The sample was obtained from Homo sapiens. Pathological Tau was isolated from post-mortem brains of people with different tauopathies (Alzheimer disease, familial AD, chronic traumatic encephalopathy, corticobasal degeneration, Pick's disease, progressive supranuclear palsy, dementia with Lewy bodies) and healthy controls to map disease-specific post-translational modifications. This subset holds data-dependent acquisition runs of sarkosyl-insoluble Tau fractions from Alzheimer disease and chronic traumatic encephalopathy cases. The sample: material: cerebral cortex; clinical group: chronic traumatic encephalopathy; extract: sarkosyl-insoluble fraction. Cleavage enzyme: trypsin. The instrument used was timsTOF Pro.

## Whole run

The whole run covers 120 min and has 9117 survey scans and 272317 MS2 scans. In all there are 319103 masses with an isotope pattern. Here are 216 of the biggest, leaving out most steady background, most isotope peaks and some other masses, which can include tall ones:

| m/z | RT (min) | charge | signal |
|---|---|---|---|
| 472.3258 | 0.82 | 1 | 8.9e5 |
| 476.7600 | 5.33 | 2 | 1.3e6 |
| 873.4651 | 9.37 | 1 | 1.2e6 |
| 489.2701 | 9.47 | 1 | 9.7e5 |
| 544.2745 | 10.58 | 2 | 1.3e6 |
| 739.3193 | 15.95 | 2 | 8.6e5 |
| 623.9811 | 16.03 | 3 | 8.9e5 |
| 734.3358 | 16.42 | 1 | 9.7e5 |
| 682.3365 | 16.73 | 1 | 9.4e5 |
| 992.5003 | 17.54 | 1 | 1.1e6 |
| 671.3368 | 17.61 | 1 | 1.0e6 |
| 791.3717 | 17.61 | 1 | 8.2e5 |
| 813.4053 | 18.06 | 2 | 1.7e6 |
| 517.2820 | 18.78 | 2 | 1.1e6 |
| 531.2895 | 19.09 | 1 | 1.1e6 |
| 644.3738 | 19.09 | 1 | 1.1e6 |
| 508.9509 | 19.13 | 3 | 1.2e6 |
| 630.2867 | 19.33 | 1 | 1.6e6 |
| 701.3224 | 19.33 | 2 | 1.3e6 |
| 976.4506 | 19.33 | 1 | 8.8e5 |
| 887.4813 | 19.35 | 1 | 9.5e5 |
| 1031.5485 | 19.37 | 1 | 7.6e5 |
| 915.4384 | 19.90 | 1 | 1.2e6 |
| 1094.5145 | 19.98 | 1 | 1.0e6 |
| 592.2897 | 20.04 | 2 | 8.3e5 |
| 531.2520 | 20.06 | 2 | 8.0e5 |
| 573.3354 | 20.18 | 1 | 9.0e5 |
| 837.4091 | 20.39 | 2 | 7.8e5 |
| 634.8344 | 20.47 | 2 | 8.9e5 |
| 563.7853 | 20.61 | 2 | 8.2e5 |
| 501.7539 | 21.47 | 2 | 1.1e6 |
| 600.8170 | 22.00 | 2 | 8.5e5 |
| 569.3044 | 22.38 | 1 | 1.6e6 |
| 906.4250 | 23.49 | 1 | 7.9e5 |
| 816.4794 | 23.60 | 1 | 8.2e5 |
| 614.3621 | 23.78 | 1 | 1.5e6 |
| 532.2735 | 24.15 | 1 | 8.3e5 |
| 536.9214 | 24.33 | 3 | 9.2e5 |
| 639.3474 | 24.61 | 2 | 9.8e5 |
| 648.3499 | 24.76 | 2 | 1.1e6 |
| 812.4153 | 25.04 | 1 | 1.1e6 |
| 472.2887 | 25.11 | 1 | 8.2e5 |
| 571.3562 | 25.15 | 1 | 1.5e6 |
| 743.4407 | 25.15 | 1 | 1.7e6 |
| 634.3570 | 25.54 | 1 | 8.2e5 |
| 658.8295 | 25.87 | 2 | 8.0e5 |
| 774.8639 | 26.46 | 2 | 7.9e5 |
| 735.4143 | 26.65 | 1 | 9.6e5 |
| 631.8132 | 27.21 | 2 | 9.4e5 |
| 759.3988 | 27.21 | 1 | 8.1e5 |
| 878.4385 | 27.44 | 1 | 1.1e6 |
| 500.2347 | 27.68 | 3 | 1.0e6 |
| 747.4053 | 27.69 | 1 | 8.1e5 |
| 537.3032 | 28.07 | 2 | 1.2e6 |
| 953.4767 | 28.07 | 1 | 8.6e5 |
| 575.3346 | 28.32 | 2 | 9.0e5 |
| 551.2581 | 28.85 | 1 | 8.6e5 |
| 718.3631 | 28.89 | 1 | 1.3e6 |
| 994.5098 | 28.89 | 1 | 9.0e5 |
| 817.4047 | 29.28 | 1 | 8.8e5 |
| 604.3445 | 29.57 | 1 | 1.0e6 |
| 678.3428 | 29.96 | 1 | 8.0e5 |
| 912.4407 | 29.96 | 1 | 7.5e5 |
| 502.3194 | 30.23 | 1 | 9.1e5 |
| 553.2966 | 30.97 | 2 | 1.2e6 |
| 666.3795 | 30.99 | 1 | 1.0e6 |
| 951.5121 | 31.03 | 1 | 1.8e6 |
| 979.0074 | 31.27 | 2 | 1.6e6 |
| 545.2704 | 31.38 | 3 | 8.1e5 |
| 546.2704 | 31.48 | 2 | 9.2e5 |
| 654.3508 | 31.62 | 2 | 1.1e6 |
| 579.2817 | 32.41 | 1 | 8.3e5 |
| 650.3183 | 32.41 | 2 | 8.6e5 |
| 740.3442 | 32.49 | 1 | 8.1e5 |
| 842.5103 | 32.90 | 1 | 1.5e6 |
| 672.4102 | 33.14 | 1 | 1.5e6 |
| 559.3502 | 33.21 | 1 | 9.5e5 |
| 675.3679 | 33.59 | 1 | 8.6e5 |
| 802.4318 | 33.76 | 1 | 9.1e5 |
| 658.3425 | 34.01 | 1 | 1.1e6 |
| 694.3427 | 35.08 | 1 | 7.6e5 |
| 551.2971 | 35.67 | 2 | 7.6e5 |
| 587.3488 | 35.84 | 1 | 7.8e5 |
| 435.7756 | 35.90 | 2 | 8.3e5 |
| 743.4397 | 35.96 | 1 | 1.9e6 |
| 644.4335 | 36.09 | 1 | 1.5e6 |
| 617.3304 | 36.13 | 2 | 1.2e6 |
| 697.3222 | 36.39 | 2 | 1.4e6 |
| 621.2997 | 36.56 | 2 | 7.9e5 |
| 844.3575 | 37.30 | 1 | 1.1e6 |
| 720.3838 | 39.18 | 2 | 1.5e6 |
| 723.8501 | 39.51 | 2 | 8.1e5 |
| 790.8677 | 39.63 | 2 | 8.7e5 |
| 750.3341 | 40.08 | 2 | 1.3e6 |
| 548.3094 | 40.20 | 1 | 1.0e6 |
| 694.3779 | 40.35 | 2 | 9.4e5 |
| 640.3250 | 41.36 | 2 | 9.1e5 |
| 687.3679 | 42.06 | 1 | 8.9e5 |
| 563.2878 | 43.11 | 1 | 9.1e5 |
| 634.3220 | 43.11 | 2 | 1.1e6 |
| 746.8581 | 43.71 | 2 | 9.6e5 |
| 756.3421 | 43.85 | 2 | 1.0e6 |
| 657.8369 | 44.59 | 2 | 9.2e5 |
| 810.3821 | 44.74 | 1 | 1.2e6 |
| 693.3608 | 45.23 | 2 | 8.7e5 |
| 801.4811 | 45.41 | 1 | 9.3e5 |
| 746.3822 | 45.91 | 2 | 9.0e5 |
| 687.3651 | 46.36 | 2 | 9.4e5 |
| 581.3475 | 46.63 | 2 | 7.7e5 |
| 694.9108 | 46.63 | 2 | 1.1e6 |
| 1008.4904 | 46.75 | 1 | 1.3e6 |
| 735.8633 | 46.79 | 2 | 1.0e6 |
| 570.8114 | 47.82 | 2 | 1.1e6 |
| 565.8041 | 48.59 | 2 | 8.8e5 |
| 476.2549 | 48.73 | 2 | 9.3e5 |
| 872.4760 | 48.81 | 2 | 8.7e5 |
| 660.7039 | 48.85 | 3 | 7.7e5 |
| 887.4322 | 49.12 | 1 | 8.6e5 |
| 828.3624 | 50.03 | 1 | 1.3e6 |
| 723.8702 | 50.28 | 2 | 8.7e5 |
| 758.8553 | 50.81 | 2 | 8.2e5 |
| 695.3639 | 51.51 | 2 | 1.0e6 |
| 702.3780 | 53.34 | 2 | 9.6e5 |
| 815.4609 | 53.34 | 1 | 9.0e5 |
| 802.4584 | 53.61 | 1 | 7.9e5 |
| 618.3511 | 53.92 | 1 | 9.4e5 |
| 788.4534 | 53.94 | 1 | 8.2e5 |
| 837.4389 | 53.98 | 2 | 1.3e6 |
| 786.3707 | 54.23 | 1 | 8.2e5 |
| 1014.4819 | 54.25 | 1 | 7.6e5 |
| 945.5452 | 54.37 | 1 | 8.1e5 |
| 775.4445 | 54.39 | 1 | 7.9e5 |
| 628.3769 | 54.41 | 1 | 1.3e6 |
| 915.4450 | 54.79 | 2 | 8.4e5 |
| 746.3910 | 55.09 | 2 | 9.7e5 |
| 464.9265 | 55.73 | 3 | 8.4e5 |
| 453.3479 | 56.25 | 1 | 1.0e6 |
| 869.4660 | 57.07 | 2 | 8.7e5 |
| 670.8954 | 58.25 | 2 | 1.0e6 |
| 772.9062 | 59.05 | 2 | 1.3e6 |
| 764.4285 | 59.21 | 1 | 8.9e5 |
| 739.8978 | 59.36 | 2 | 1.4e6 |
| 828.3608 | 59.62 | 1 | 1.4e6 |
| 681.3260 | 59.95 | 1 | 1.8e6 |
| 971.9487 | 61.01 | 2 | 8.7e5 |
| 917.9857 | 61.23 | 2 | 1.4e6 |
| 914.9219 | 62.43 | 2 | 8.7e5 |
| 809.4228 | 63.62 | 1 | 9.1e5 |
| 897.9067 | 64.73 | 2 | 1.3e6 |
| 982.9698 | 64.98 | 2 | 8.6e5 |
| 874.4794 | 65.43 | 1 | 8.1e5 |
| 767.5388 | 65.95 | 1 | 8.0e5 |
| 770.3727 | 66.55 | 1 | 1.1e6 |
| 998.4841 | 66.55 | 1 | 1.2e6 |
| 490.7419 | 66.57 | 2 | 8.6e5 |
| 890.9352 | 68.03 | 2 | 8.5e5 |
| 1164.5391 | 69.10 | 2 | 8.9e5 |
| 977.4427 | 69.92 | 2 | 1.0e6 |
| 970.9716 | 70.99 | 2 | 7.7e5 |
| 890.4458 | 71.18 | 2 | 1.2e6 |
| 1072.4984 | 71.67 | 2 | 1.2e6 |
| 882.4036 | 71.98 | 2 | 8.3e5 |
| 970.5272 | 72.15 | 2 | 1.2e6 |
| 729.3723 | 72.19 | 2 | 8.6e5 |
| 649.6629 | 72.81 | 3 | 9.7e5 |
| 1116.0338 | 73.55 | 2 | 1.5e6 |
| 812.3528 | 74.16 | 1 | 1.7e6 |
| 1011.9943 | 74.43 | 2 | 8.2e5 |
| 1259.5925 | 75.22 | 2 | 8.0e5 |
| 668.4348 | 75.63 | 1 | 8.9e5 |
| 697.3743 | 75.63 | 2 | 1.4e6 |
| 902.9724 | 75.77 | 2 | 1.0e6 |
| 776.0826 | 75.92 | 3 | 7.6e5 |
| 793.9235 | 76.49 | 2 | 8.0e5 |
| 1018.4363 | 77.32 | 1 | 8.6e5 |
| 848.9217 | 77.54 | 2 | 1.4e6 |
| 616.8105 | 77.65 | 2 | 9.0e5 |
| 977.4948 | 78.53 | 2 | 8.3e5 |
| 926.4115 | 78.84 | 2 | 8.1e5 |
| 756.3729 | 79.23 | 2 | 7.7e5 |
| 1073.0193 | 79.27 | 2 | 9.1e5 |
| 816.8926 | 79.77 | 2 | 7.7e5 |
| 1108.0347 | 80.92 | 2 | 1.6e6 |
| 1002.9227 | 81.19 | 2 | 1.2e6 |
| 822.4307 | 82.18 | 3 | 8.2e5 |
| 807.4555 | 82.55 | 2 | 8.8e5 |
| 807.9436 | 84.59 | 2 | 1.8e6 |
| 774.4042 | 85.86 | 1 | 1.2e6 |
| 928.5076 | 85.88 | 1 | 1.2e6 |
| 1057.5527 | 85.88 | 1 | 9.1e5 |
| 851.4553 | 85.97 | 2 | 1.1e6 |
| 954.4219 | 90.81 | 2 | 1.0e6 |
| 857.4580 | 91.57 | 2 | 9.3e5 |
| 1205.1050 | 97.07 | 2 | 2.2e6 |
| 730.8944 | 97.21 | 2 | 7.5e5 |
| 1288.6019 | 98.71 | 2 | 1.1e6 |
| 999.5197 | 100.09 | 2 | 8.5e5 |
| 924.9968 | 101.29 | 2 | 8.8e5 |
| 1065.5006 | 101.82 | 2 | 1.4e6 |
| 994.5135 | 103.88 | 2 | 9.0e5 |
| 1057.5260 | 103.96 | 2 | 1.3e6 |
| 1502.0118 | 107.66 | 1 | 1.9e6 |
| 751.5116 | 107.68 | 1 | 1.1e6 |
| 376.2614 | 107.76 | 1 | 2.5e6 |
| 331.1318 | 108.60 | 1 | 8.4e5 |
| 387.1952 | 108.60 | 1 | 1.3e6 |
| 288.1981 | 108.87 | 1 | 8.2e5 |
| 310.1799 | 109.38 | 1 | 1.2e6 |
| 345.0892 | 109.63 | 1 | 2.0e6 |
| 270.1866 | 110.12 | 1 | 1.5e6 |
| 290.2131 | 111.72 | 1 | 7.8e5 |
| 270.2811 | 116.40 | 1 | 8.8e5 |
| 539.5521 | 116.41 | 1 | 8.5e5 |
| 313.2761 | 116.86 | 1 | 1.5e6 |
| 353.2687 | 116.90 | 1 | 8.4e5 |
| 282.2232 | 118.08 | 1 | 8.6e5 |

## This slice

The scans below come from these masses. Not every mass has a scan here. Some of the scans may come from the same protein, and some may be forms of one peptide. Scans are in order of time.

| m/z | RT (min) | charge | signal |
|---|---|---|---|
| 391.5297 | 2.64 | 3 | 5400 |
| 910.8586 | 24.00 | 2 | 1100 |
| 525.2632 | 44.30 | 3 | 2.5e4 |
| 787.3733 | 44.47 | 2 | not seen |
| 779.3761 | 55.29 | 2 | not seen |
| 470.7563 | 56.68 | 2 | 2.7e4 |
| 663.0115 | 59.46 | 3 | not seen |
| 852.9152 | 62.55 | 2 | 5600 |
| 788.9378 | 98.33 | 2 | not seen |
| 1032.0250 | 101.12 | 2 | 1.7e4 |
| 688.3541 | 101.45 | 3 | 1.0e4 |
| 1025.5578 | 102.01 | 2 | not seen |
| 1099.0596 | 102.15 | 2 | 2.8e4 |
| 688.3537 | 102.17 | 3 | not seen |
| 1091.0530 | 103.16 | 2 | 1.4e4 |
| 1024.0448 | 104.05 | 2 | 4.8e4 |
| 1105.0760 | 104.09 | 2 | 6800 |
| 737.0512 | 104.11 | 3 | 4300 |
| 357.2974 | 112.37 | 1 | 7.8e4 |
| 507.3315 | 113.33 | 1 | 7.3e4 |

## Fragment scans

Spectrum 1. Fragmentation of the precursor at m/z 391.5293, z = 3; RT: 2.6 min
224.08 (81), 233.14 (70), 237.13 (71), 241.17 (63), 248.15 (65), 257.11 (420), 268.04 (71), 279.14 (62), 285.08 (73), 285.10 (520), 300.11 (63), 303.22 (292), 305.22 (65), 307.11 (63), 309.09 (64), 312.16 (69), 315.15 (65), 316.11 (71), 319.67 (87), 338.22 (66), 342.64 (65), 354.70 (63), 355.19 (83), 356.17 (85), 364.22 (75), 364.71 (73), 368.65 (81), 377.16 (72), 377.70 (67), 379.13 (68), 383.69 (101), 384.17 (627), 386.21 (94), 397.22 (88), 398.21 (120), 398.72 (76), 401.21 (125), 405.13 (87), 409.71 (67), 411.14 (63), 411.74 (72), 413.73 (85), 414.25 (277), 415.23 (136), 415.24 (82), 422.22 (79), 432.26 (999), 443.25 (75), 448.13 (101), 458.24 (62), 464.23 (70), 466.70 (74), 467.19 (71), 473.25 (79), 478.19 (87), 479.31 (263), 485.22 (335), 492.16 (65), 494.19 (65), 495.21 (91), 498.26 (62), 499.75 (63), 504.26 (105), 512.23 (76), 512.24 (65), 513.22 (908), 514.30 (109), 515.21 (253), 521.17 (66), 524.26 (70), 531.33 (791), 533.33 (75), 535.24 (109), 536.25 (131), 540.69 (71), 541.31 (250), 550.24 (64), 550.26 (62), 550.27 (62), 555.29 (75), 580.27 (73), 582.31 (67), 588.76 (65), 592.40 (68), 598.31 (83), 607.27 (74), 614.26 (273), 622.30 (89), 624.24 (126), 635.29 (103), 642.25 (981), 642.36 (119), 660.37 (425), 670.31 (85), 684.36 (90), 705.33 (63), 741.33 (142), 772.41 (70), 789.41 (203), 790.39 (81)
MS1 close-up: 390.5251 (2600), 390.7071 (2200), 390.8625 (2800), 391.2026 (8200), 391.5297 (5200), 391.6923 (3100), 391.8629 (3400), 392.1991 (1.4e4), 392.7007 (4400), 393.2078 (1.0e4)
Peak labels:
ion	m/z
y3	432.26
b5	642.25
b4	513.22
y4	531.33
b3-H2O	384.17
b2-H2O	285.10
y5	660.37
a4	485.22
y2	303.22
y3-H2O	414.25
a5	614.26
b6	741.33
y3-NH3	415.23
b5-H2O	624.24
y5-H2O	642.36
y4-NH3	514.30
y6++	386.21
b4-H2O	495.21
First choice: QC[Propionamide]VE[Dehydrated]EVEKR (prob. 70%)

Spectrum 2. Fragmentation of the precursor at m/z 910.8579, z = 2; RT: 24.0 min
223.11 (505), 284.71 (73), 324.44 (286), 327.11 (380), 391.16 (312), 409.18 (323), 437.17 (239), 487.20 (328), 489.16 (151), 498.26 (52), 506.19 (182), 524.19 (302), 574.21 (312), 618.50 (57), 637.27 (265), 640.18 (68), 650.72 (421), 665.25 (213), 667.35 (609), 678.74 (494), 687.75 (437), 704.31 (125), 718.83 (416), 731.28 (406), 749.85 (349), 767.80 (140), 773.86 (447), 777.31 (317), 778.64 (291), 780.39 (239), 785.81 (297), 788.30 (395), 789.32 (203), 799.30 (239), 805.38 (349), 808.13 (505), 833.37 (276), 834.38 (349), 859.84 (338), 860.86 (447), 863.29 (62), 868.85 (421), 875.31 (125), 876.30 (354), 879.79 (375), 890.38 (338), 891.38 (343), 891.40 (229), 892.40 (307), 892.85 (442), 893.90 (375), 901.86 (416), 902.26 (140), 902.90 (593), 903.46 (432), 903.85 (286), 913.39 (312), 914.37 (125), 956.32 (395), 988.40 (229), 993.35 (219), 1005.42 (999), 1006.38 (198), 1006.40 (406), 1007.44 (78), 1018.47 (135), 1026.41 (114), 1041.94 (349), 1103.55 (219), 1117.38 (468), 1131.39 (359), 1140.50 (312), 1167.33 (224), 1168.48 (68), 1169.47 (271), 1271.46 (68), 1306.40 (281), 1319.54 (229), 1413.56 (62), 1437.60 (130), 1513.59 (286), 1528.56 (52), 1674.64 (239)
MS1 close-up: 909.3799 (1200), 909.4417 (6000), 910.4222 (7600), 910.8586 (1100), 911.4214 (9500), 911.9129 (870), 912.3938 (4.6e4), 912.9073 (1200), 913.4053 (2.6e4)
Peak labels:
ion	m/z
y9	1005.42
a2	223.11
b10	1117.38
precursor-H2O++	901.86
y8 M+1	891.38
y8	890.38
b4	409.18
y14-NH3++	777.31
b4-H2O	391.16
b5	524.19
y14++	785.81
y13	1513.59
y7	833.37
y8-NH3++	437.17
y9-NH3	988.40
b5-H2O	506.19
y6	704.31
y10	1168.48
b14-H2O	1528.56
First choice: SYGTDEYDGEGNEEQK (prob. 99%)

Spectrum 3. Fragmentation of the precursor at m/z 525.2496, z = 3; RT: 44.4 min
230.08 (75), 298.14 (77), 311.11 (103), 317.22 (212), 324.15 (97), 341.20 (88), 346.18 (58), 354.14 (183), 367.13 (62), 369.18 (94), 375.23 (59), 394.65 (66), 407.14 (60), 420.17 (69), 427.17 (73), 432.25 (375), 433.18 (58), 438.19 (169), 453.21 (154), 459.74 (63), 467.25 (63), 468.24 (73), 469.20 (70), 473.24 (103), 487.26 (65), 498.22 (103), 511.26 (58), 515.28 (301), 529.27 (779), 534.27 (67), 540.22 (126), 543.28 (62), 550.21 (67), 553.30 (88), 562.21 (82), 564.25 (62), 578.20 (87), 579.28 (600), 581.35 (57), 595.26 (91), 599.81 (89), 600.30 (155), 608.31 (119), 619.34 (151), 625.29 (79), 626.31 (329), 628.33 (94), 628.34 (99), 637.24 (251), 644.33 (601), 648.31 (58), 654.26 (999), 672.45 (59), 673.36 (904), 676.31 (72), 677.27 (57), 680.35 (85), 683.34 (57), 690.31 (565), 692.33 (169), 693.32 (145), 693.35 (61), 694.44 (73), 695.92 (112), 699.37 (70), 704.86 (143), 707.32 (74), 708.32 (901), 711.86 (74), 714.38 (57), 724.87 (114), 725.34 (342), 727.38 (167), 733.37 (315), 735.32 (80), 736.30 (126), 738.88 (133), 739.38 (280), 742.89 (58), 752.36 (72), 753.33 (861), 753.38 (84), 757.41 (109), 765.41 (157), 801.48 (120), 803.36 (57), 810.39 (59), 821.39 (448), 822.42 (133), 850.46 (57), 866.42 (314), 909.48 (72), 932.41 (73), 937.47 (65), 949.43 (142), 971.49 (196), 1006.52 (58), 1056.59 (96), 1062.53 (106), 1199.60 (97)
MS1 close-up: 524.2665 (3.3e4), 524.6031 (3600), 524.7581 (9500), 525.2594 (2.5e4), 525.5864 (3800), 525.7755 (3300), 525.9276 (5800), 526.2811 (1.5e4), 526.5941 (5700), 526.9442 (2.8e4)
Peak labels:
ion	m/z
b5	654.26
y6	708.32
b6	753.33
y6-CH4SO	644.33
y5	579.28
y6-H2O	690.31
y4	432.25
a6	725.34
b7	866.42
y5-CH4SO	515.28
b5-NH3	637.24
y3	317.22
int(HTD)	354.14
b3	438.19
int(HTDV)	453.21
int(WHTD)	540.22
b6-NH3	736.30
y7-CH4SO	757.41
b6-H2O	735.32
b3-H2O	420.17
int(M[Oxidation]N[Deamidated]GI)	433.18
First choice: NWHTDVIEM[Oxidation]N[Deamidated]GIK (prob. 99%)

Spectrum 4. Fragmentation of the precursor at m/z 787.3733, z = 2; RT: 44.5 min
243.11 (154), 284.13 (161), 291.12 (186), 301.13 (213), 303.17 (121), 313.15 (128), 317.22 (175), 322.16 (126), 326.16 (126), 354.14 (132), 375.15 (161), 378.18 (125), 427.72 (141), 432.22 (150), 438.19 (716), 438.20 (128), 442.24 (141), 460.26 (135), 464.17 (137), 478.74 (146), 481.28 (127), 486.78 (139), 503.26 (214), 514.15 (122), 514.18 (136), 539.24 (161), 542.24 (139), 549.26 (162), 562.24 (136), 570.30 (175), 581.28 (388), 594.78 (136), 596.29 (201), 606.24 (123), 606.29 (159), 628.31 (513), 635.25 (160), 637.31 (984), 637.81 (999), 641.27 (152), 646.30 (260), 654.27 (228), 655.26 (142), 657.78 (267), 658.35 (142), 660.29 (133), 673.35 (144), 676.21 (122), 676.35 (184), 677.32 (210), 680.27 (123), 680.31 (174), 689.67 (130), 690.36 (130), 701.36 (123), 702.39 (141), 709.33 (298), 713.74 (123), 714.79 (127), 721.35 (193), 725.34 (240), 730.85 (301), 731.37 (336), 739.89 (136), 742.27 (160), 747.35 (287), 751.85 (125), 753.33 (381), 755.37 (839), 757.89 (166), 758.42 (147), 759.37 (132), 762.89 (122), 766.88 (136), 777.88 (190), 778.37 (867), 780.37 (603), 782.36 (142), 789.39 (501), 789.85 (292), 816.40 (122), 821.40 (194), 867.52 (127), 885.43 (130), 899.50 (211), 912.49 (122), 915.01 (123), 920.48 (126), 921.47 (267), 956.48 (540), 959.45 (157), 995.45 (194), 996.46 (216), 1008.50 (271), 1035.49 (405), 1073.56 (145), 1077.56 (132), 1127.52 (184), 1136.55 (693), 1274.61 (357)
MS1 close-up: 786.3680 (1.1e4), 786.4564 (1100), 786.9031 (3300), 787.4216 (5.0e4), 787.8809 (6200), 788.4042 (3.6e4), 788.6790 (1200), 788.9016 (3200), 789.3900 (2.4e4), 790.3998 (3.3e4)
The same neutral mass as scan 3, at another charge and at about the same time. Recurring here: that scan's b3, b5, b6 and y3.
Peak labels:
ion	m/z
y11++	637.31
precursor-H2O++	778.37
precursor-CH4SO++	755.37
b3	438.19
y10	1136.55
y11-H2O++	628.31
y9	1035.49
b6	753.33
b11++	657.78
a6	725.34
b5	654.27
b2	301.13
y7	821.40
b8	995.45
y12-H2O++	721.35
y3	317.22
b4	539.24
y8	920.48
First choice: NWHTDVIEM[Oxidation]N[Deamidated]GIK (prob. 98%)

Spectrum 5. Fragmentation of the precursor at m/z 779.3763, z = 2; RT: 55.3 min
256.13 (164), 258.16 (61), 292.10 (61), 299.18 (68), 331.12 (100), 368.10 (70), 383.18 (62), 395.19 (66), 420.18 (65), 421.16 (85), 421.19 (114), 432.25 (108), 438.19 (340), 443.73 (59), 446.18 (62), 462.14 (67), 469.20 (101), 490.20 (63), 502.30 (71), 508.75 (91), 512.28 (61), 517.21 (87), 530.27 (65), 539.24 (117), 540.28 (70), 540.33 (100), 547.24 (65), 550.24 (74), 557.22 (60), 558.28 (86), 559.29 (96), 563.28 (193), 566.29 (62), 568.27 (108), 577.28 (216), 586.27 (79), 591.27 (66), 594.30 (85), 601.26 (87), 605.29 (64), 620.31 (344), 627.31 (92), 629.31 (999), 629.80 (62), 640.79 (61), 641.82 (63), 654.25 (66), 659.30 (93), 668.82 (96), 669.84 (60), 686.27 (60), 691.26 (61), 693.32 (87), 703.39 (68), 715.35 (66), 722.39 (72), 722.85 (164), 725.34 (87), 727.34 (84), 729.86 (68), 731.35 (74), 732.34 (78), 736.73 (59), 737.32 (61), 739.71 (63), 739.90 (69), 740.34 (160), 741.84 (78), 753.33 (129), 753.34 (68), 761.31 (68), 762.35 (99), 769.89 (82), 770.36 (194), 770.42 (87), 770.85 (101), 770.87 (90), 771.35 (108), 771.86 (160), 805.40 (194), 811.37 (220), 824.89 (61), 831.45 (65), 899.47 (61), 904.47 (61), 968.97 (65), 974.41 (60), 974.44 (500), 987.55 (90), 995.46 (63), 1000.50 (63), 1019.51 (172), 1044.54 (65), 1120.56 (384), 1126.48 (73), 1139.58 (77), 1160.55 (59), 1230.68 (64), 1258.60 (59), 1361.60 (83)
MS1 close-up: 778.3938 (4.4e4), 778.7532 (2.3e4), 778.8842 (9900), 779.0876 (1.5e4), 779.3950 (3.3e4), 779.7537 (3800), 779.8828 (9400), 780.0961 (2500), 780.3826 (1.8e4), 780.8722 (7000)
Relative to scan 3, this peptide measures about 15.99 Da lighter. Recurring here: scan 3's b3, b6 and y4. Shifted by that mass: that scan's y5 to 563.28.
Peak labels:
ion	m/z
y11++	629.31
y10	1120.56
y11-H2O++	620.31
b3	438.19
precursor-H2O++	770.36
y7	805.40
y5	563.28
y9	1019.51
b6	753.33
b4	539.24
y4	432.25
precursor-NH3++ M+1	771.35
precursor-NH3++	770.85
a6	725.34
b3-NH3	421.16
b9	1126.48
b3-H2O	420.18
b8	995.46
y8	904.47
First choice: NWHTDVIEMN[Deamidated]GIK (prob. 90%)

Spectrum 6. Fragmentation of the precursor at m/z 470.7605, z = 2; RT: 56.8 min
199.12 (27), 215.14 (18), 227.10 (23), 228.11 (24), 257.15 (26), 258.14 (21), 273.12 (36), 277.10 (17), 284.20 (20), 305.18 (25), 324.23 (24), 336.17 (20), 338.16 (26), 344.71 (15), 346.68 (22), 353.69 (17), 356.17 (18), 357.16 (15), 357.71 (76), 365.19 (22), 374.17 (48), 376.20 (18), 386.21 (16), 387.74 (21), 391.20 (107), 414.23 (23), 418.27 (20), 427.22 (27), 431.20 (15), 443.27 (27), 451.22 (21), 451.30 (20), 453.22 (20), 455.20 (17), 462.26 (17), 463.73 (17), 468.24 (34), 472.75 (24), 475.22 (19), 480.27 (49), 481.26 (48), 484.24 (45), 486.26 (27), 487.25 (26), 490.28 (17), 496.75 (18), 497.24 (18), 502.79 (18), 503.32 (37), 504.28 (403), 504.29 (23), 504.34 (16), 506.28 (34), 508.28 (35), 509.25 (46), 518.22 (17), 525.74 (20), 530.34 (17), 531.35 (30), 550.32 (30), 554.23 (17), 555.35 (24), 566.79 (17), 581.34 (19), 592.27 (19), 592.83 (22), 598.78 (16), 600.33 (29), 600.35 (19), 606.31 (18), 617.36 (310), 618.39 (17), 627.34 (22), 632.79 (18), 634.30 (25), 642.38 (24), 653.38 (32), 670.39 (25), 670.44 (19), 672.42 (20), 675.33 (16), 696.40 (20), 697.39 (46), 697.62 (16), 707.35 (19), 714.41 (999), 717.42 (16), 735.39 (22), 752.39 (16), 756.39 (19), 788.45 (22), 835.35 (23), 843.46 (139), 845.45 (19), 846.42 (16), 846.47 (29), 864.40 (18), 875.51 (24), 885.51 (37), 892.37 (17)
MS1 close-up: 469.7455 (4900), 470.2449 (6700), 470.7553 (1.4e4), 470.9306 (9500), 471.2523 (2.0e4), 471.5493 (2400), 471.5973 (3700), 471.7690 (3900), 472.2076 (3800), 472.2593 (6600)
Peak labels:
ion	m/z
y6	714.41
y4	504.28
y5	617.36
y7	843.46
y3	391.20
y6++	357.71
y3-NH3	374.17
y6-NH3	697.39
y2-NH3	273.12
b5	550.32
y5-NH3	600.33
y4-H2O	486.26
y4-NH3	487.25
int(PLL)	324.23
b2	227.10
y6-H2O	696.40
int(LT)	215.14
First choice: PEPLLTDR (prob. 99%)

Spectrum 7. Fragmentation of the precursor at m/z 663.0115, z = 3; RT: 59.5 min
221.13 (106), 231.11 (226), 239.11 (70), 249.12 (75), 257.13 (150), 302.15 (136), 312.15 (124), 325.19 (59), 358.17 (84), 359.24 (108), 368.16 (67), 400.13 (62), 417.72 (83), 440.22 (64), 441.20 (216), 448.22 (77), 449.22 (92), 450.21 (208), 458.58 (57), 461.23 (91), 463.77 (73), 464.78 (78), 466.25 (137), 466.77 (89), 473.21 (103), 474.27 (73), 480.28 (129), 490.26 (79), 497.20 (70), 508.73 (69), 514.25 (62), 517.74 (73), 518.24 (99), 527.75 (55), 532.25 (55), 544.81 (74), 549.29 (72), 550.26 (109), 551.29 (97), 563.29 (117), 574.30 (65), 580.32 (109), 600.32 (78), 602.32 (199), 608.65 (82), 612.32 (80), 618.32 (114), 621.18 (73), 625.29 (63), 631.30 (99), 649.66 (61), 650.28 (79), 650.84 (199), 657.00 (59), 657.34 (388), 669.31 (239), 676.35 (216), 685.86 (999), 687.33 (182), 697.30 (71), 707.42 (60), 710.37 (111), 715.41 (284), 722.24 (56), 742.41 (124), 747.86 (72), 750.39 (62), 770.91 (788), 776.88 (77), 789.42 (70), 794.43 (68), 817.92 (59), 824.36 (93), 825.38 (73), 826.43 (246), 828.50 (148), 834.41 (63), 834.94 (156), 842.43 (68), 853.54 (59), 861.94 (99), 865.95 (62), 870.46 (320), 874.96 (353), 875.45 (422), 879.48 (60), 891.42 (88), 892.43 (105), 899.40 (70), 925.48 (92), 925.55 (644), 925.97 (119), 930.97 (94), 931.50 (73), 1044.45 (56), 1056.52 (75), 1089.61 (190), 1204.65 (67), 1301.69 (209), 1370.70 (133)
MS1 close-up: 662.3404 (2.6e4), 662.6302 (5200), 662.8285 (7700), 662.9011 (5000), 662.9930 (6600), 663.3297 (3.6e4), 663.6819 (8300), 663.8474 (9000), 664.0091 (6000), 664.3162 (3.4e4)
Peak labels:
ion	m/z
y8	925.55
y15++ M+1	875.45
precursor-NH3+++	657.34
y15++	874.96
y6	715.41
y14++	826.43
b6-H2O	669.31
b8-H2O++	441.20
b8++	450.21
y5	602.32
y11++	650.84
b6	687.33
y7	828.50
int(PVD)	312.15
y12-H2O++	710.37
b5	550.26
y3	359.24
int(PDYP)	473.21
y14+++	551.29
int(PVDH)	449.22
y16++	925.48
y13++	776.88
y9++	544.81
y4	474.27
b2	239.11
b8	899.40
y15-H2O++	865.95
precursor-H2O+++	657.00
y14-NH3++	817.92
b9-H2O	1044.45
b5-H2O	532.25
First choice: HTPVDHPDYPLLQDALR (prob. 99%)
Probable co-eluting peptide: FTAQGLPDLNHSQVYAVK (3+, m/z 663.35): b4 448.22, y4 480.28, b6 618.32, y8 931.50, y12 1370.70

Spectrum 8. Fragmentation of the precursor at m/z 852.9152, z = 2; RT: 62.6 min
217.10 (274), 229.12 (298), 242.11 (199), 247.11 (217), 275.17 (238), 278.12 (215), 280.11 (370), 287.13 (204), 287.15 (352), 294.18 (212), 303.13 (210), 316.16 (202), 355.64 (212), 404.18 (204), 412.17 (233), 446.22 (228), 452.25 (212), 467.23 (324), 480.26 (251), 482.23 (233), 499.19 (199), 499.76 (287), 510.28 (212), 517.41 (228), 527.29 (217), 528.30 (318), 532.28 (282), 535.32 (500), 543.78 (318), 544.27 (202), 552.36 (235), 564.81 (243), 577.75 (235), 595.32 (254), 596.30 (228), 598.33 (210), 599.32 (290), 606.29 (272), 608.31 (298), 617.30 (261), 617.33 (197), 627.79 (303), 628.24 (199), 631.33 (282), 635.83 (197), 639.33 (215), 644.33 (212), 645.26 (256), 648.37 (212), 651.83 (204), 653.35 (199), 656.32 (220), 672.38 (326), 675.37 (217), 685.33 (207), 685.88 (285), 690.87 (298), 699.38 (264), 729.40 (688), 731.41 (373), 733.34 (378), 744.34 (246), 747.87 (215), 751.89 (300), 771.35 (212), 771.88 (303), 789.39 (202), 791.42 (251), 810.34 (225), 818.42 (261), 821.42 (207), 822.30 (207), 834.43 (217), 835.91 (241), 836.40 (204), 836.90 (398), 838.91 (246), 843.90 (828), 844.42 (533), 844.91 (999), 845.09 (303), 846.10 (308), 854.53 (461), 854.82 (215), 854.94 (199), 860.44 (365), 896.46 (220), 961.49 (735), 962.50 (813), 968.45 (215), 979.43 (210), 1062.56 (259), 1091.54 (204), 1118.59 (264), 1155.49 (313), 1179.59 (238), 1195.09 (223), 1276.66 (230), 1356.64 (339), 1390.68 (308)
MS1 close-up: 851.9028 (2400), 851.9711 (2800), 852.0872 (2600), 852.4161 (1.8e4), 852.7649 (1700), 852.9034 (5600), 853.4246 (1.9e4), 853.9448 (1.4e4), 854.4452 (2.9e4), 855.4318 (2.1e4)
Peak labels:
ion	m/z
precursor-H2O++	843.90
y8	961.49
y6	729.40
y4	535.32
y7	860.44
a2	287.15
y5	672.38
y12	1390.68
b5	645.26
b6	744.34
y2	275.17
b3-H2O	412.17
b13-NH3++	771.35
b4-H2O	499.19
b5-NH3	628.24
First choice: QWDSQVTMGHLFQK (prob. 99%)

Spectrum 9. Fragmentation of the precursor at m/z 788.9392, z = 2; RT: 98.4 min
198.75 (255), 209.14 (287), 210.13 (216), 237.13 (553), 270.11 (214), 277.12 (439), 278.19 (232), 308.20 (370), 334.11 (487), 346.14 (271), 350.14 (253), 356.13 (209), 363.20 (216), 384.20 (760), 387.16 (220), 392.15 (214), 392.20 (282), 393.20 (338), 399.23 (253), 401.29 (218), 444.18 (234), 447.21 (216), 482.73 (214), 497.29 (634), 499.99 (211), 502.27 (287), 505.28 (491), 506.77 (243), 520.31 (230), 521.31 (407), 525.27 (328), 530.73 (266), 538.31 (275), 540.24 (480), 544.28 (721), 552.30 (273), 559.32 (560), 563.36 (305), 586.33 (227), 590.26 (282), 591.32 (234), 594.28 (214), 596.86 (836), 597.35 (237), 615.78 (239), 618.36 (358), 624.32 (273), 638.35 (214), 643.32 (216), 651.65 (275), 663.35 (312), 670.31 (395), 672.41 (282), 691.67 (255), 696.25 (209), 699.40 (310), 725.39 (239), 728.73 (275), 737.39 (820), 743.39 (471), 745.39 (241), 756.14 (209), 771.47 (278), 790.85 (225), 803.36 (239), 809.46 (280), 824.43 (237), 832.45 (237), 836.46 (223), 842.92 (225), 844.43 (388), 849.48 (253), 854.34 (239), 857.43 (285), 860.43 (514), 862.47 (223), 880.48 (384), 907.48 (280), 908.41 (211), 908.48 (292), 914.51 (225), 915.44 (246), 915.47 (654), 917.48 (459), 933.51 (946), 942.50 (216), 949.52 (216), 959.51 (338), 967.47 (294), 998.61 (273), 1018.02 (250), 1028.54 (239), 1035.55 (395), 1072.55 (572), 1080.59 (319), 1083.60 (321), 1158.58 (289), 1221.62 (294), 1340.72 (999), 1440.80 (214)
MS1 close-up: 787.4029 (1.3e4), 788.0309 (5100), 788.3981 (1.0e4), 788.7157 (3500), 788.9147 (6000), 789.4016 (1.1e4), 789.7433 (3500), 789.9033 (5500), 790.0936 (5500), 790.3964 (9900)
Peak labels:
ion	m/z
y11	1340.72
y8	933.51
b3	384.20
b4	497.29
b2	237.13
b7	860.43
y4	505.28
y5	618.36
b8	959.51
y9	1080.59
a2	209.14
y3	392.20
y7	832.45
First choice: HVFLFTDVLLC[Propionamide]AK (prob. 99%)

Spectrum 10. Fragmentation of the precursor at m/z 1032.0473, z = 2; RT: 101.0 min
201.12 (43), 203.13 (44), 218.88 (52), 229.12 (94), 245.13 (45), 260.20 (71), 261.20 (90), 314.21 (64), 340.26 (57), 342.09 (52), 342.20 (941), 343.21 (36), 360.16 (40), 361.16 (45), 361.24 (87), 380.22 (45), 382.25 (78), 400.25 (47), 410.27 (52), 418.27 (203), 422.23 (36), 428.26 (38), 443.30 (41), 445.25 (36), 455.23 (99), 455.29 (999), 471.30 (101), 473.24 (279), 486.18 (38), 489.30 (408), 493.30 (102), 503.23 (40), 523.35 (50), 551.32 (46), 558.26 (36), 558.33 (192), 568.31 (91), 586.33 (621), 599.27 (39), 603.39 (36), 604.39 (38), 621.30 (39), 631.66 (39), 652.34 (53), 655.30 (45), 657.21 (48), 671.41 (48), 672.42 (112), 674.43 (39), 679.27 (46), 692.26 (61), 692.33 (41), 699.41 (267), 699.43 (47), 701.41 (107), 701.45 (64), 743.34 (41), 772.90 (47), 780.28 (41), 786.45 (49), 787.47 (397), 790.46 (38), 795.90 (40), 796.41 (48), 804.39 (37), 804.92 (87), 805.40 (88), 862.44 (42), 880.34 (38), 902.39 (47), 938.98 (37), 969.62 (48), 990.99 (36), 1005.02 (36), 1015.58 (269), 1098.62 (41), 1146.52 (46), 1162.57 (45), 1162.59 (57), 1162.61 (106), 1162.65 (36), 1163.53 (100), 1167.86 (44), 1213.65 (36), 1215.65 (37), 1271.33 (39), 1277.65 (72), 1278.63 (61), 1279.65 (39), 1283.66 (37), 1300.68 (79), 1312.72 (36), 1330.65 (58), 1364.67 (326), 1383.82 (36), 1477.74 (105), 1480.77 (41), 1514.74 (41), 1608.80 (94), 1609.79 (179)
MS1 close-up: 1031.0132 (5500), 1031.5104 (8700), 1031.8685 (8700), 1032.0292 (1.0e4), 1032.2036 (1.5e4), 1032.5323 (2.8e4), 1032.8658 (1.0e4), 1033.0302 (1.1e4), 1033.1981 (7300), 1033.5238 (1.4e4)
Peak labels:
ion	m/z
b4	455.29
b3	342.20
b5	586.33
y5	489.30
y8	787.47
y13	1364.67
y10	1015.58
b6	699.41
y4	418.27
a5	558.33
y15 M+1	1609.79
y11	1162.61
y14	1477.74
y5-H2O	471.30
b10	1163.53
b2	229.12
y15	1608.80
b5-H2O	568.31
y3	361.24
y13-CH4SO	1300.68
y12	1277.65
y2	260.20
a3	314.21
int(ILL)	340.26
b7	786.45
y15-H2O++ M+1	796.41
y4-H2O	400.25
int(LM)	245.13
a2	201.12
y11-CH4SO	1098.62
y15-H2O++	795.90
int(LMLS)	445.25
y12-CH4SO	1213.65
First choice: DILLMLSDM[Oxidation]DINAIAGTLK (prob. 99%)

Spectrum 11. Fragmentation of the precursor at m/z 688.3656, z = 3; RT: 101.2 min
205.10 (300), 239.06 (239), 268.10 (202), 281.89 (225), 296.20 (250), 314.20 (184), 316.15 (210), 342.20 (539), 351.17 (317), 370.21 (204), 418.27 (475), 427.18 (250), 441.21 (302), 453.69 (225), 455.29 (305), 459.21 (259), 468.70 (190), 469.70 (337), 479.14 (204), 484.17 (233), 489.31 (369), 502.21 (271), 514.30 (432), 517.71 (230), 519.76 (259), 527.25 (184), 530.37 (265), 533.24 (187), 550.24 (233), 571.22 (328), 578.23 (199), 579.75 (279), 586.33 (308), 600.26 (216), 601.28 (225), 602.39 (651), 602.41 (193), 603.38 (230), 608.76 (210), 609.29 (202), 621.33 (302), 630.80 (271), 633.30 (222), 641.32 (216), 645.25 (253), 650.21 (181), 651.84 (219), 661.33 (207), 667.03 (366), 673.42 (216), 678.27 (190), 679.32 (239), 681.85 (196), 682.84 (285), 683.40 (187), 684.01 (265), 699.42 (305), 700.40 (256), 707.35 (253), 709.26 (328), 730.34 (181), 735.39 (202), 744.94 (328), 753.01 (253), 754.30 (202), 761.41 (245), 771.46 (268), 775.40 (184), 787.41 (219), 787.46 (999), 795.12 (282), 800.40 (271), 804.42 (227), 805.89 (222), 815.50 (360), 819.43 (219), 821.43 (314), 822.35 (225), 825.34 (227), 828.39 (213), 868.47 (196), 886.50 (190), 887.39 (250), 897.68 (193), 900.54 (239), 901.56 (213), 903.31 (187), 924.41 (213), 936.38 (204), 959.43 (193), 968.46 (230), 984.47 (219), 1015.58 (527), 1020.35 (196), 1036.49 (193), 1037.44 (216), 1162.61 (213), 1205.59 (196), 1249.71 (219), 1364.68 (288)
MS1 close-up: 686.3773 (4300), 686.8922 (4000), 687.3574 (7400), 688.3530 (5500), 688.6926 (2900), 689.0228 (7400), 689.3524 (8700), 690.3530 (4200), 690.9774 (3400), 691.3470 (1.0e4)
Same neutral mass as scan 10, at another charge and at about the same time. Shared peaks include scan 10's b5, b6, y4, y5, y8, y10, y11 and y13.
Peak labels:
ion	m/z
y8	787.46
y6	602.39
b3	342.20
y10	1015.58
y4	418.27
y5	489.31
precursor-CH4SO+++	667.03
b5	586.33
b4	455.29
b6	699.42
y13	1364.68
y13++	682.84
y9	900.54
y7	673.42
y11	1162.61
int(LSD)	316.15
int(NAIA)	370.21
a3	314.20
First choice: DILLMLSDM[Oxidation]DINAIAGTLK (prob. 99%)

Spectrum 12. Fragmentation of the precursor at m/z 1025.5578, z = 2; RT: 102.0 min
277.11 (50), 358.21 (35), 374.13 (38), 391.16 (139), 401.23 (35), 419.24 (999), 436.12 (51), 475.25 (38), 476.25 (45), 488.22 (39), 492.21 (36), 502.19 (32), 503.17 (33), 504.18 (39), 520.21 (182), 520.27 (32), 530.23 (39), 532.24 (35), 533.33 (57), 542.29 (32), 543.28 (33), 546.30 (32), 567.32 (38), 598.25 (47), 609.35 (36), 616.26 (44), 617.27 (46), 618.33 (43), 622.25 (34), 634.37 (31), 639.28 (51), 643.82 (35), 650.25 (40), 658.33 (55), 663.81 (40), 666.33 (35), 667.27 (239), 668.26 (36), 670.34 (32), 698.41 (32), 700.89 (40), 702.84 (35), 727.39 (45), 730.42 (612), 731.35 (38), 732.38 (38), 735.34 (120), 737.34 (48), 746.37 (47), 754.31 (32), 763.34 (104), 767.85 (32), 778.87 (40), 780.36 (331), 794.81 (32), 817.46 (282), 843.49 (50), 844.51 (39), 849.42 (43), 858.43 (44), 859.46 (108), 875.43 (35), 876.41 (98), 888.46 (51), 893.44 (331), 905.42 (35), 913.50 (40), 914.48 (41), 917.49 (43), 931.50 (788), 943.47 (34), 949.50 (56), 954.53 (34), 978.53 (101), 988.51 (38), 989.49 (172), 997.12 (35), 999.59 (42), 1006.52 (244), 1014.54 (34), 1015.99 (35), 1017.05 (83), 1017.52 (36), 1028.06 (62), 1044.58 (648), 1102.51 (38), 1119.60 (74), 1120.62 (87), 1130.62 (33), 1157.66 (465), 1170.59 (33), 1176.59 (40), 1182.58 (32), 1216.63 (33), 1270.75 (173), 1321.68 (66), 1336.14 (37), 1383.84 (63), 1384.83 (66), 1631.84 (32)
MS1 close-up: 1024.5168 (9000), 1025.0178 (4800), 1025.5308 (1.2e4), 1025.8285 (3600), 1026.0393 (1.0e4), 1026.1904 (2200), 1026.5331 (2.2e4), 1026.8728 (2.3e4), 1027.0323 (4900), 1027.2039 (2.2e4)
Peak labels:
ion	m/z
y3	419.24
y8	931.50
y9	1044.58
y6	730.42
y10	1157.66
b6	780.36
b7	893.44
y7	817.46
b8	1006.52
b5	667.27
b4	520.21
y11	1270.75
b8-NH3	989.49
b3	391.16
b6-NH3	763.34
a8	978.53
b7-NH3	876.41
precursor-NH3++	1017.05
b9	1119.60
y12 M+1	1384.83
y12	1383.84
a5	639.28
b2	277.11
y8-NH3	914.48
y8-H2O	913.50
b5-NH3	650.25
b3-NH3	374.13
b8-H2O	988.51
a4	492.21
int(IPF)	358.21
y3-H2O	401.23
b7-H2O	875.43
b4-NH3	503.17
b10-NH3	1216.63
b4-H2O	502.19
First choice: FENEFLLLLNSPTIPFR (prob. 99%)

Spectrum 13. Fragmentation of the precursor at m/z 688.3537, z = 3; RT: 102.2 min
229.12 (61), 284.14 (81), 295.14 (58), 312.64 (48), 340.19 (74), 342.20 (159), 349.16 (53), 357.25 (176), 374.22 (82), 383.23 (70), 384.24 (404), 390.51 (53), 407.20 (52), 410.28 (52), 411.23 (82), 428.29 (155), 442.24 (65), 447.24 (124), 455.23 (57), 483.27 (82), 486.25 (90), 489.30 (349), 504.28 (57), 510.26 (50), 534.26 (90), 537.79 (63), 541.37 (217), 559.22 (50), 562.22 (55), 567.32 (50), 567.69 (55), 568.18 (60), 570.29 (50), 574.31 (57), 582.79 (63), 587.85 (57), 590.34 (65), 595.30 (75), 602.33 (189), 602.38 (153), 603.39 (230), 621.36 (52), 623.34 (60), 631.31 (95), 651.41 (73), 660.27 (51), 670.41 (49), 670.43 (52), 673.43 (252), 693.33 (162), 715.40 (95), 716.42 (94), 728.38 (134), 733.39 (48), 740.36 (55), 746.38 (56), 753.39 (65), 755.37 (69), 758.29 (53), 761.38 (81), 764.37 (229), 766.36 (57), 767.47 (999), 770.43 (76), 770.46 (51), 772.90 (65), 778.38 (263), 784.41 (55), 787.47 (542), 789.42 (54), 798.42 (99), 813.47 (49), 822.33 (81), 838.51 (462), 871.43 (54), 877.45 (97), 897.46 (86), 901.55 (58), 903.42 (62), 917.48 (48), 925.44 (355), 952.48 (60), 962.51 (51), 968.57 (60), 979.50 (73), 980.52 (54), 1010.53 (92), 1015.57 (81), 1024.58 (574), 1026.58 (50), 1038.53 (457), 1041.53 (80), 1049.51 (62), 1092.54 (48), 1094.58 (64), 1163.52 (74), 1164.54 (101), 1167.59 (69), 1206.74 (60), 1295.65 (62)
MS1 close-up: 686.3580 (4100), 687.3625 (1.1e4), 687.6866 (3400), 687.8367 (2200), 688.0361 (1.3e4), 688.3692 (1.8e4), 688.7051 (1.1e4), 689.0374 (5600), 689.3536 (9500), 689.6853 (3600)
The same precursor as scan 11. A modification may sit on another residue here, which would move the fragments between the two sites. The peaks in common include scan 11's b3, y5, y6, y7, y8 and y10.
Peak labels:
ion	m/z
y8	787.47
y5	489.30
y7	673.43
b5	602.33
b3	342.20
y6	602.38
b10 M+1	1164.54
b6	715.40
y10	1015.57
y8-NH3	770.43
b10	1163.52
b6-CH4SO	651.41
b2	229.12
b7-H2O	784.41
First choice: DILLM[Oxidation]LSDMDINAIAGTLK (prob. 90%)

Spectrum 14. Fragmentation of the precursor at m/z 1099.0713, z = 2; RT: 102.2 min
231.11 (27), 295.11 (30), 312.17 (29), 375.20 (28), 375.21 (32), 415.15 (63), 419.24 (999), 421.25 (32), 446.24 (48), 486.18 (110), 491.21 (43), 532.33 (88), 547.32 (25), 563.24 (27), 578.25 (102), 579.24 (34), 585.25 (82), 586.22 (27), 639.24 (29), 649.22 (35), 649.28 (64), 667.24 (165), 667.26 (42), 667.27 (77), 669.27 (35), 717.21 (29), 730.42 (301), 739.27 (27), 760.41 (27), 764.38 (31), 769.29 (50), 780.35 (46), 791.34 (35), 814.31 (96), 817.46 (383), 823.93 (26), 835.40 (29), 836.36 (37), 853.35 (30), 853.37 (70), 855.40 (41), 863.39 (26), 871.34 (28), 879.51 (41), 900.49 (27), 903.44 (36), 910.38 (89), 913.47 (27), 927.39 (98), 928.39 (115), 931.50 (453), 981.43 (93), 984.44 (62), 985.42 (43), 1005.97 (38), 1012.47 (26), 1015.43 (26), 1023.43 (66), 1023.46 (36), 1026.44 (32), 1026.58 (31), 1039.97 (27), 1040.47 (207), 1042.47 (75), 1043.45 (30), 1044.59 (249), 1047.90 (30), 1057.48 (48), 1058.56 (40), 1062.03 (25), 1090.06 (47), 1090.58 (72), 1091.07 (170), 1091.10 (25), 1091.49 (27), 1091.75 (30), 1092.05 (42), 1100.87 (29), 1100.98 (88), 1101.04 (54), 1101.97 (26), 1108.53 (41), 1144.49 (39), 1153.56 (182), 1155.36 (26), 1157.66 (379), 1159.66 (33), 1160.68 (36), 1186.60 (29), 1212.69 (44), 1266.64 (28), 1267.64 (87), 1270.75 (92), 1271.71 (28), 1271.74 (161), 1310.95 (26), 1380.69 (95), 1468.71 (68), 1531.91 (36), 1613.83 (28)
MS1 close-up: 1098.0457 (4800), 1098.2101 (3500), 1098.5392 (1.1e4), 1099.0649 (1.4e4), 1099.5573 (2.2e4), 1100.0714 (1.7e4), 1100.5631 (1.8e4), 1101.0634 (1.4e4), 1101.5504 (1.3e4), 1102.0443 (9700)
Relative to scan 12, the neutral mass is about 147.03 Da heavier. The peaks in common include scan 12's y3, y6, y7, y8, y9, y10 and y11. Moved by the same mass: scan 12's b4 to 667.24 (b5 here), b5 to 814.31 (b6 here), b6 to 927.39 (b7 here), b7 to 1040.47 (b8 here), b8 to 1153.56 (b9 here).
Peak labels:
ion	m/z
y3	419.24
y8	931.50
y7	817.46
y10	1157.66
y6	730.42
y9	1044.59
b8	1040.47
b9	1153.56
b5	667.24
b7 M+1	928.39
b7	927.39
b6	814.31
b11	1380.69
y11	1270.75
y4	532.33
b8-NH3	1023.43
precursor-H2O++	1090.06
b5-H2O	649.22
y9-H2O	1026.58
b2	295.11
a5	639.24
b10	1266.64
b2-CH4SO	231.11
y8-H2O	913.47
b7-CH4SO	863.39
a8	1012.47
First choice: M[Oxidation]FENEFLLLLNSPTIPFR (prob. 99%)

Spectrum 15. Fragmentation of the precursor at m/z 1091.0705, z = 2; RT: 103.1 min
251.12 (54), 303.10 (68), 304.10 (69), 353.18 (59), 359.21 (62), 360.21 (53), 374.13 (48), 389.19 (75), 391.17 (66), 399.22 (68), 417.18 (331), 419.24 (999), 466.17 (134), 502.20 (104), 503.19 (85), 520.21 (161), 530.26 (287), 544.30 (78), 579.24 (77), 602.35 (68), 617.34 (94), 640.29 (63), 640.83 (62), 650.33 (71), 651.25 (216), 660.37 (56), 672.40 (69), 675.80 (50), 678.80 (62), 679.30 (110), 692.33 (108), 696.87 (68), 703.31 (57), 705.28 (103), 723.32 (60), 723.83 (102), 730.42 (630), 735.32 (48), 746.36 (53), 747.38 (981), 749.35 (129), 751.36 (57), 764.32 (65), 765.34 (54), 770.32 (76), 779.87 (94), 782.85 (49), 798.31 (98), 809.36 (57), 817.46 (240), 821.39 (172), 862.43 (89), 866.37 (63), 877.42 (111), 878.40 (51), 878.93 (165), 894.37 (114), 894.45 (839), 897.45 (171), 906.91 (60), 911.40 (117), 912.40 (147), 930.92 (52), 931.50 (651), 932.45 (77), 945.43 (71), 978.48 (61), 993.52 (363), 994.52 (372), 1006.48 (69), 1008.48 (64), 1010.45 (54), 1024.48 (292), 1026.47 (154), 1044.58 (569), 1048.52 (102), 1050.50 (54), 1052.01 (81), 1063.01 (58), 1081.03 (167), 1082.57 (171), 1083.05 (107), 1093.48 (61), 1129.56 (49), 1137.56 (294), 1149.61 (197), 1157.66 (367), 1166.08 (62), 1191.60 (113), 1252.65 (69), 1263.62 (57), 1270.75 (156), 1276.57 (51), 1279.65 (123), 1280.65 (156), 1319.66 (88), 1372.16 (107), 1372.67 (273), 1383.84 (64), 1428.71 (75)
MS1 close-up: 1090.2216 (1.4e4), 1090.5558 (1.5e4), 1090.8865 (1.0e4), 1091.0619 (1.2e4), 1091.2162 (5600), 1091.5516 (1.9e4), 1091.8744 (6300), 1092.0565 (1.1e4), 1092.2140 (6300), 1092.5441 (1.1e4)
Compared with scan 14, the neutral mass is about 16.00 Da lighter. The peaks in common include scan 14's y3, y6, y7, y8, y9, y10 and y11. Shifted by that mass: scan 14's b5 to 651.25, b6 to 798.31, b7 to 911.40, b8 to 1024.48, b9 to 1137.56.
Peak labels:
ion	m/z
y3	419.24
y8	931.50
y6	730.42
y9	1044.58
y10	1157.66
b9	1137.56
b8	1024.48
y7	817.46
b5	651.25
precursor-NH3++	1082.57
y11	1270.75
b7	911.40
b7-NH3	894.37
b6	798.31
a6	770.32
b8-H2O	1006.48
int(SPTI)	399.22
y12	1383.84
a2	251.12
First choice: MFENEFLLLLNSPTIPFR (prob. 99%)

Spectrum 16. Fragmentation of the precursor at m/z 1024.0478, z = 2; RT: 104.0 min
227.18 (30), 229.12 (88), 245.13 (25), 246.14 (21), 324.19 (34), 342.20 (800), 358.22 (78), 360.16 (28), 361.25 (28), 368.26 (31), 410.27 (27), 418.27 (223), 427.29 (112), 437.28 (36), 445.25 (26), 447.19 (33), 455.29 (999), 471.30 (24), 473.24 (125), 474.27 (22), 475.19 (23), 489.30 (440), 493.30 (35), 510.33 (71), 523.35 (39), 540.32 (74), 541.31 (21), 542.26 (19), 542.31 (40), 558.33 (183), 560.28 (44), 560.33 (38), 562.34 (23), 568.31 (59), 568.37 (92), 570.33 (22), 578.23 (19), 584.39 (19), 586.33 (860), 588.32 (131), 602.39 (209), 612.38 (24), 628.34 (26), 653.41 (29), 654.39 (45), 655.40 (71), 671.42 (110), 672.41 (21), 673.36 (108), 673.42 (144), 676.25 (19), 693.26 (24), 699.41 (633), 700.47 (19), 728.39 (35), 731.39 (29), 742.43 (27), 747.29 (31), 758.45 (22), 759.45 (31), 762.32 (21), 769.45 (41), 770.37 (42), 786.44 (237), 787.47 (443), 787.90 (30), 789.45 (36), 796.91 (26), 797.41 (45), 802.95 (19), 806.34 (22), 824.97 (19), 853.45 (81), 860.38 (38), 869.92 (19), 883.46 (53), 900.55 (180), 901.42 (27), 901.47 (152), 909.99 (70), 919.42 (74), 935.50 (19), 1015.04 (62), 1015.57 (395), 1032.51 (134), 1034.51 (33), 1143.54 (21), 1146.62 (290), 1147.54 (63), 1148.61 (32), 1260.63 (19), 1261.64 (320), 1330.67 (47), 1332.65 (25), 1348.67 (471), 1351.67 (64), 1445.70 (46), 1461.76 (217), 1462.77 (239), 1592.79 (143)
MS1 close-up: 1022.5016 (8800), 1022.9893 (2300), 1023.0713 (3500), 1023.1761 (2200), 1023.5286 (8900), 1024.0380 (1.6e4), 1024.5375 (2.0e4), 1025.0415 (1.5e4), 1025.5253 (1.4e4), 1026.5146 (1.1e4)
Against scan 13, the neutral mass is about 15.96 Da lighter. The peaks in common include scan 13's b2, b3, y5, y6, y7, y8 and y10.
Peak labels:
ion	m/z
b4	455.29
b5	586.33
b3	342.20
b6	699.41
y13	1348.67
y8	787.47
y5	489.30
y10	1015.57
y12	1261.64
y11	1146.62
y14 M+1	1462.77
b7	786.44
y4	418.27
y14	1461.76
y6	602.39
a5	558.33
y9	900.55
b8	901.47
y7	673.42
y15	1592.79
b9	1032.51
a4	427.29
a6	671.42
b2	229.12
y16++	853.45
int(LLM)	358.22
y7-H2O	655.40
y17++	909.99
b10	1147.54
precursor-H2O++	1015.04
b5-H2O	568.31
b8-H2O	883.46
y13-H2O	1330.67
b13	1445.70
y15++ M+1	797.41
y8-H2O	769.45
b4-H2O	437.28
b3-H2O	324.19
int(MLSD)	447.19
y15-H2O++	787.90
int(IL)	227.18
y14++	731.39
y3	361.25
int(MDI)	360.16
int(LMLS)	445.25
y15++	796.91
int(LM)	245.13
y5-H2O	471.30
int(DMDI)	475.19
a7	758.45
y6-H2O	584.39
b11	1260.63
First choice: DILLMLSDMDINAIAGTLK (prob. 99%)

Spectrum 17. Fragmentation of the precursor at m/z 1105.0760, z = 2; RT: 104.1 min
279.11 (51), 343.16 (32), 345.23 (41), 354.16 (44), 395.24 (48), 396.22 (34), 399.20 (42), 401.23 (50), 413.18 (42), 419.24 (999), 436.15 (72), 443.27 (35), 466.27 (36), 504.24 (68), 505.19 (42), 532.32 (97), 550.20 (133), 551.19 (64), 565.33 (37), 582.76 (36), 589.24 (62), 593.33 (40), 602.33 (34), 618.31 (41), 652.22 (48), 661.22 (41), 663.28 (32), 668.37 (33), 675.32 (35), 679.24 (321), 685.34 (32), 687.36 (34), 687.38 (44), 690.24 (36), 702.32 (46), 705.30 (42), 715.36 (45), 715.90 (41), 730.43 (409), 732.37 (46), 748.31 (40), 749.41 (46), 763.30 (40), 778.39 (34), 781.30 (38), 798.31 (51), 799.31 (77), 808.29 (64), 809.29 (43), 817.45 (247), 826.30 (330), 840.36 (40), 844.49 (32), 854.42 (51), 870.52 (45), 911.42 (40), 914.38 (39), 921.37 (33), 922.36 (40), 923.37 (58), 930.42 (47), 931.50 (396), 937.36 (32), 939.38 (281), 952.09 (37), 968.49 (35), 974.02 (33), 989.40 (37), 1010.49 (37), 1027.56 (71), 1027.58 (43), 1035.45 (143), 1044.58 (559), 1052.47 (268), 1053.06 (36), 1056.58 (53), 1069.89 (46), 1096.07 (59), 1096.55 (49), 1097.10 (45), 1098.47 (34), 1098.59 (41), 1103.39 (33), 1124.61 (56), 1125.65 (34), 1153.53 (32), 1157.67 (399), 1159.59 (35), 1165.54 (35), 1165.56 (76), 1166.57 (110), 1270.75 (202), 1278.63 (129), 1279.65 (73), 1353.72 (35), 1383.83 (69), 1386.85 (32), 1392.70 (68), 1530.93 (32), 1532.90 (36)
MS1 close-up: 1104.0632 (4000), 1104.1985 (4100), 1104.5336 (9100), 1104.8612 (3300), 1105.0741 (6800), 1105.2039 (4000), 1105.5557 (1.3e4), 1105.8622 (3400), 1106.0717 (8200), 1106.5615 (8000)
Peak labels:
ion	m/z
y3	419.24
y9	1044.58
y6	730.43
y10	1157.67
y8	931.50
b6	826.30
b5	679.24
b7	939.38
b8	1052.47
y7	817.45
y11	1270.75
b8-NH3	1035.45
b4	550.20
b10	1278.63
b9 M+1	1166.57
y4	532.32
b9	1165.56
b3	436.15
y9-NH3	1027.56
y12	1383.83
int(NEFL)	504.24
b11	1392.70
b6-H2O	808.29
precursor-H2O++	1096.07
a2	279.11
a6	798.31
y3-H2O	401.23
precursor-NH3++	1096.55
b6-NH3	809.29
b5-H2O	661.22
b7-NH3	922.36
b7-H2O	921.37
First choice: [Formyl]-MFENEFLLLLNSPTIPFR (prob. 40%)

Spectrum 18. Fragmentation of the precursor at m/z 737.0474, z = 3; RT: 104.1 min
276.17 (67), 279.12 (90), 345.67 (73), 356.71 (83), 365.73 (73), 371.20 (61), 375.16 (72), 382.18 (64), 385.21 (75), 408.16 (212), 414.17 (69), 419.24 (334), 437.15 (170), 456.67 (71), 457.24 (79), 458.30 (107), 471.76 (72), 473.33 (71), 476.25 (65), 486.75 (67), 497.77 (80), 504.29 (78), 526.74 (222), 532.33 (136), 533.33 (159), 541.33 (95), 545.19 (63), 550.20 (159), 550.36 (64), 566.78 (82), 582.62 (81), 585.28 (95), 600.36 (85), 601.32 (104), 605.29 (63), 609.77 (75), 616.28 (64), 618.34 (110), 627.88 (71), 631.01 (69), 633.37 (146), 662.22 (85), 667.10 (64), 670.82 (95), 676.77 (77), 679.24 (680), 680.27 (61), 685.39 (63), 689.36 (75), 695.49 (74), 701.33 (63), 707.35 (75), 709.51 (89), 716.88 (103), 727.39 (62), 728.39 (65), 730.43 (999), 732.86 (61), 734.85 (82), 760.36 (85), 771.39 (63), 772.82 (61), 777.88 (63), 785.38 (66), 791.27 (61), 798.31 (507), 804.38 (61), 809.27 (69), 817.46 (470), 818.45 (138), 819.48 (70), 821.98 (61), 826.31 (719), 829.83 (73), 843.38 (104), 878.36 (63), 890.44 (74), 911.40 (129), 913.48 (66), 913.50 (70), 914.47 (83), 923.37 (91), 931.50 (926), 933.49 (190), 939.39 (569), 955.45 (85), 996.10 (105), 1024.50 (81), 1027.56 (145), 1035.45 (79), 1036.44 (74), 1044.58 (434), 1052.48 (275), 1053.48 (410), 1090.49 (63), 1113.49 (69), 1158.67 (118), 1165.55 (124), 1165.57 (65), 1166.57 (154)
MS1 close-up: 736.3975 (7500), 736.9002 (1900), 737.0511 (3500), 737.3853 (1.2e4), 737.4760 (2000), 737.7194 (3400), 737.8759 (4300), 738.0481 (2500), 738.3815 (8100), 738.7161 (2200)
Peak labels: nothing assigned
First choice: unidentified

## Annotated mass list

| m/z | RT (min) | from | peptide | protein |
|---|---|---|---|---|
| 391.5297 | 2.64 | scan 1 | QC[Propionamide]VE[Dehydrated]EVEKR (uncertain) | ABR, if the peptide is right |
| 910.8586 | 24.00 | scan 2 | SYGTDEYDGEGNEEQK | ABR |
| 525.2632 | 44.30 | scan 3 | NWHTDVIEM[Oxidation]N[Deamidated]GIK | ABR |
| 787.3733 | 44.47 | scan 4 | NWHTDVIEM[Oxidation]N[Deamidated]GIK | ABR |
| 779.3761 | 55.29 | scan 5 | NWHTDVIEMN[Deamidated]GIK | ABR |
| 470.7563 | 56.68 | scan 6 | PEPLLTDR | ABR |
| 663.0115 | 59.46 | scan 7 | HTPVDHPDYPLLQDALR | ABR |
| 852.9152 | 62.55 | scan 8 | QWDSQVTMGHLFQK | ABR |
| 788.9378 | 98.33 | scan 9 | HVFLFTDVLLC[Propionamide]AK | ABR |
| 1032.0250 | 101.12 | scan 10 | DILLMLSDM[Oxidation]DINAIAGTLK | ABR |
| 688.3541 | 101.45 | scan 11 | DILLMLSDM[Oxidation]DINAIAGTLK | ABR |
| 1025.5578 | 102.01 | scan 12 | FENEFLLLLNSPTIPFR | ABR |
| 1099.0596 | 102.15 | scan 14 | M[Oxidation]FENEFLLLLNSPTIPFR | ABR |
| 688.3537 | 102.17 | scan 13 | DILLM[Oxidation]LSDMDINAIAGTLK | ABR |
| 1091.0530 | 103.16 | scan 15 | MFENEFLLLLNSPTIPFR | ABR |
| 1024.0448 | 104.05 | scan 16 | DILLMLSDMDINAIAGTLK | ABR |
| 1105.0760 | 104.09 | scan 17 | [Formyl]-MFENEFLLLLNSPTIPFR (only a guess) | ABR, if the peptide is right |
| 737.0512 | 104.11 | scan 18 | unknown | - |
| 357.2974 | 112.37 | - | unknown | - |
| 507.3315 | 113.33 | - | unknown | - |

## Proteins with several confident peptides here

- Scans 2, 3, 4, 5, 6, 7, 8, 9, 10, 11, 12, 13, 14, 15 and 16: 9 peptides of Active breakpoint cluster region-related protein (ABR, Q12979). These scans cover residues 23-38, 163-176, 256-272, 320-332, 411-428, 607-619, 704-722 and 729-736 of its 859 residues. Scans 1 and 17 may belong here too.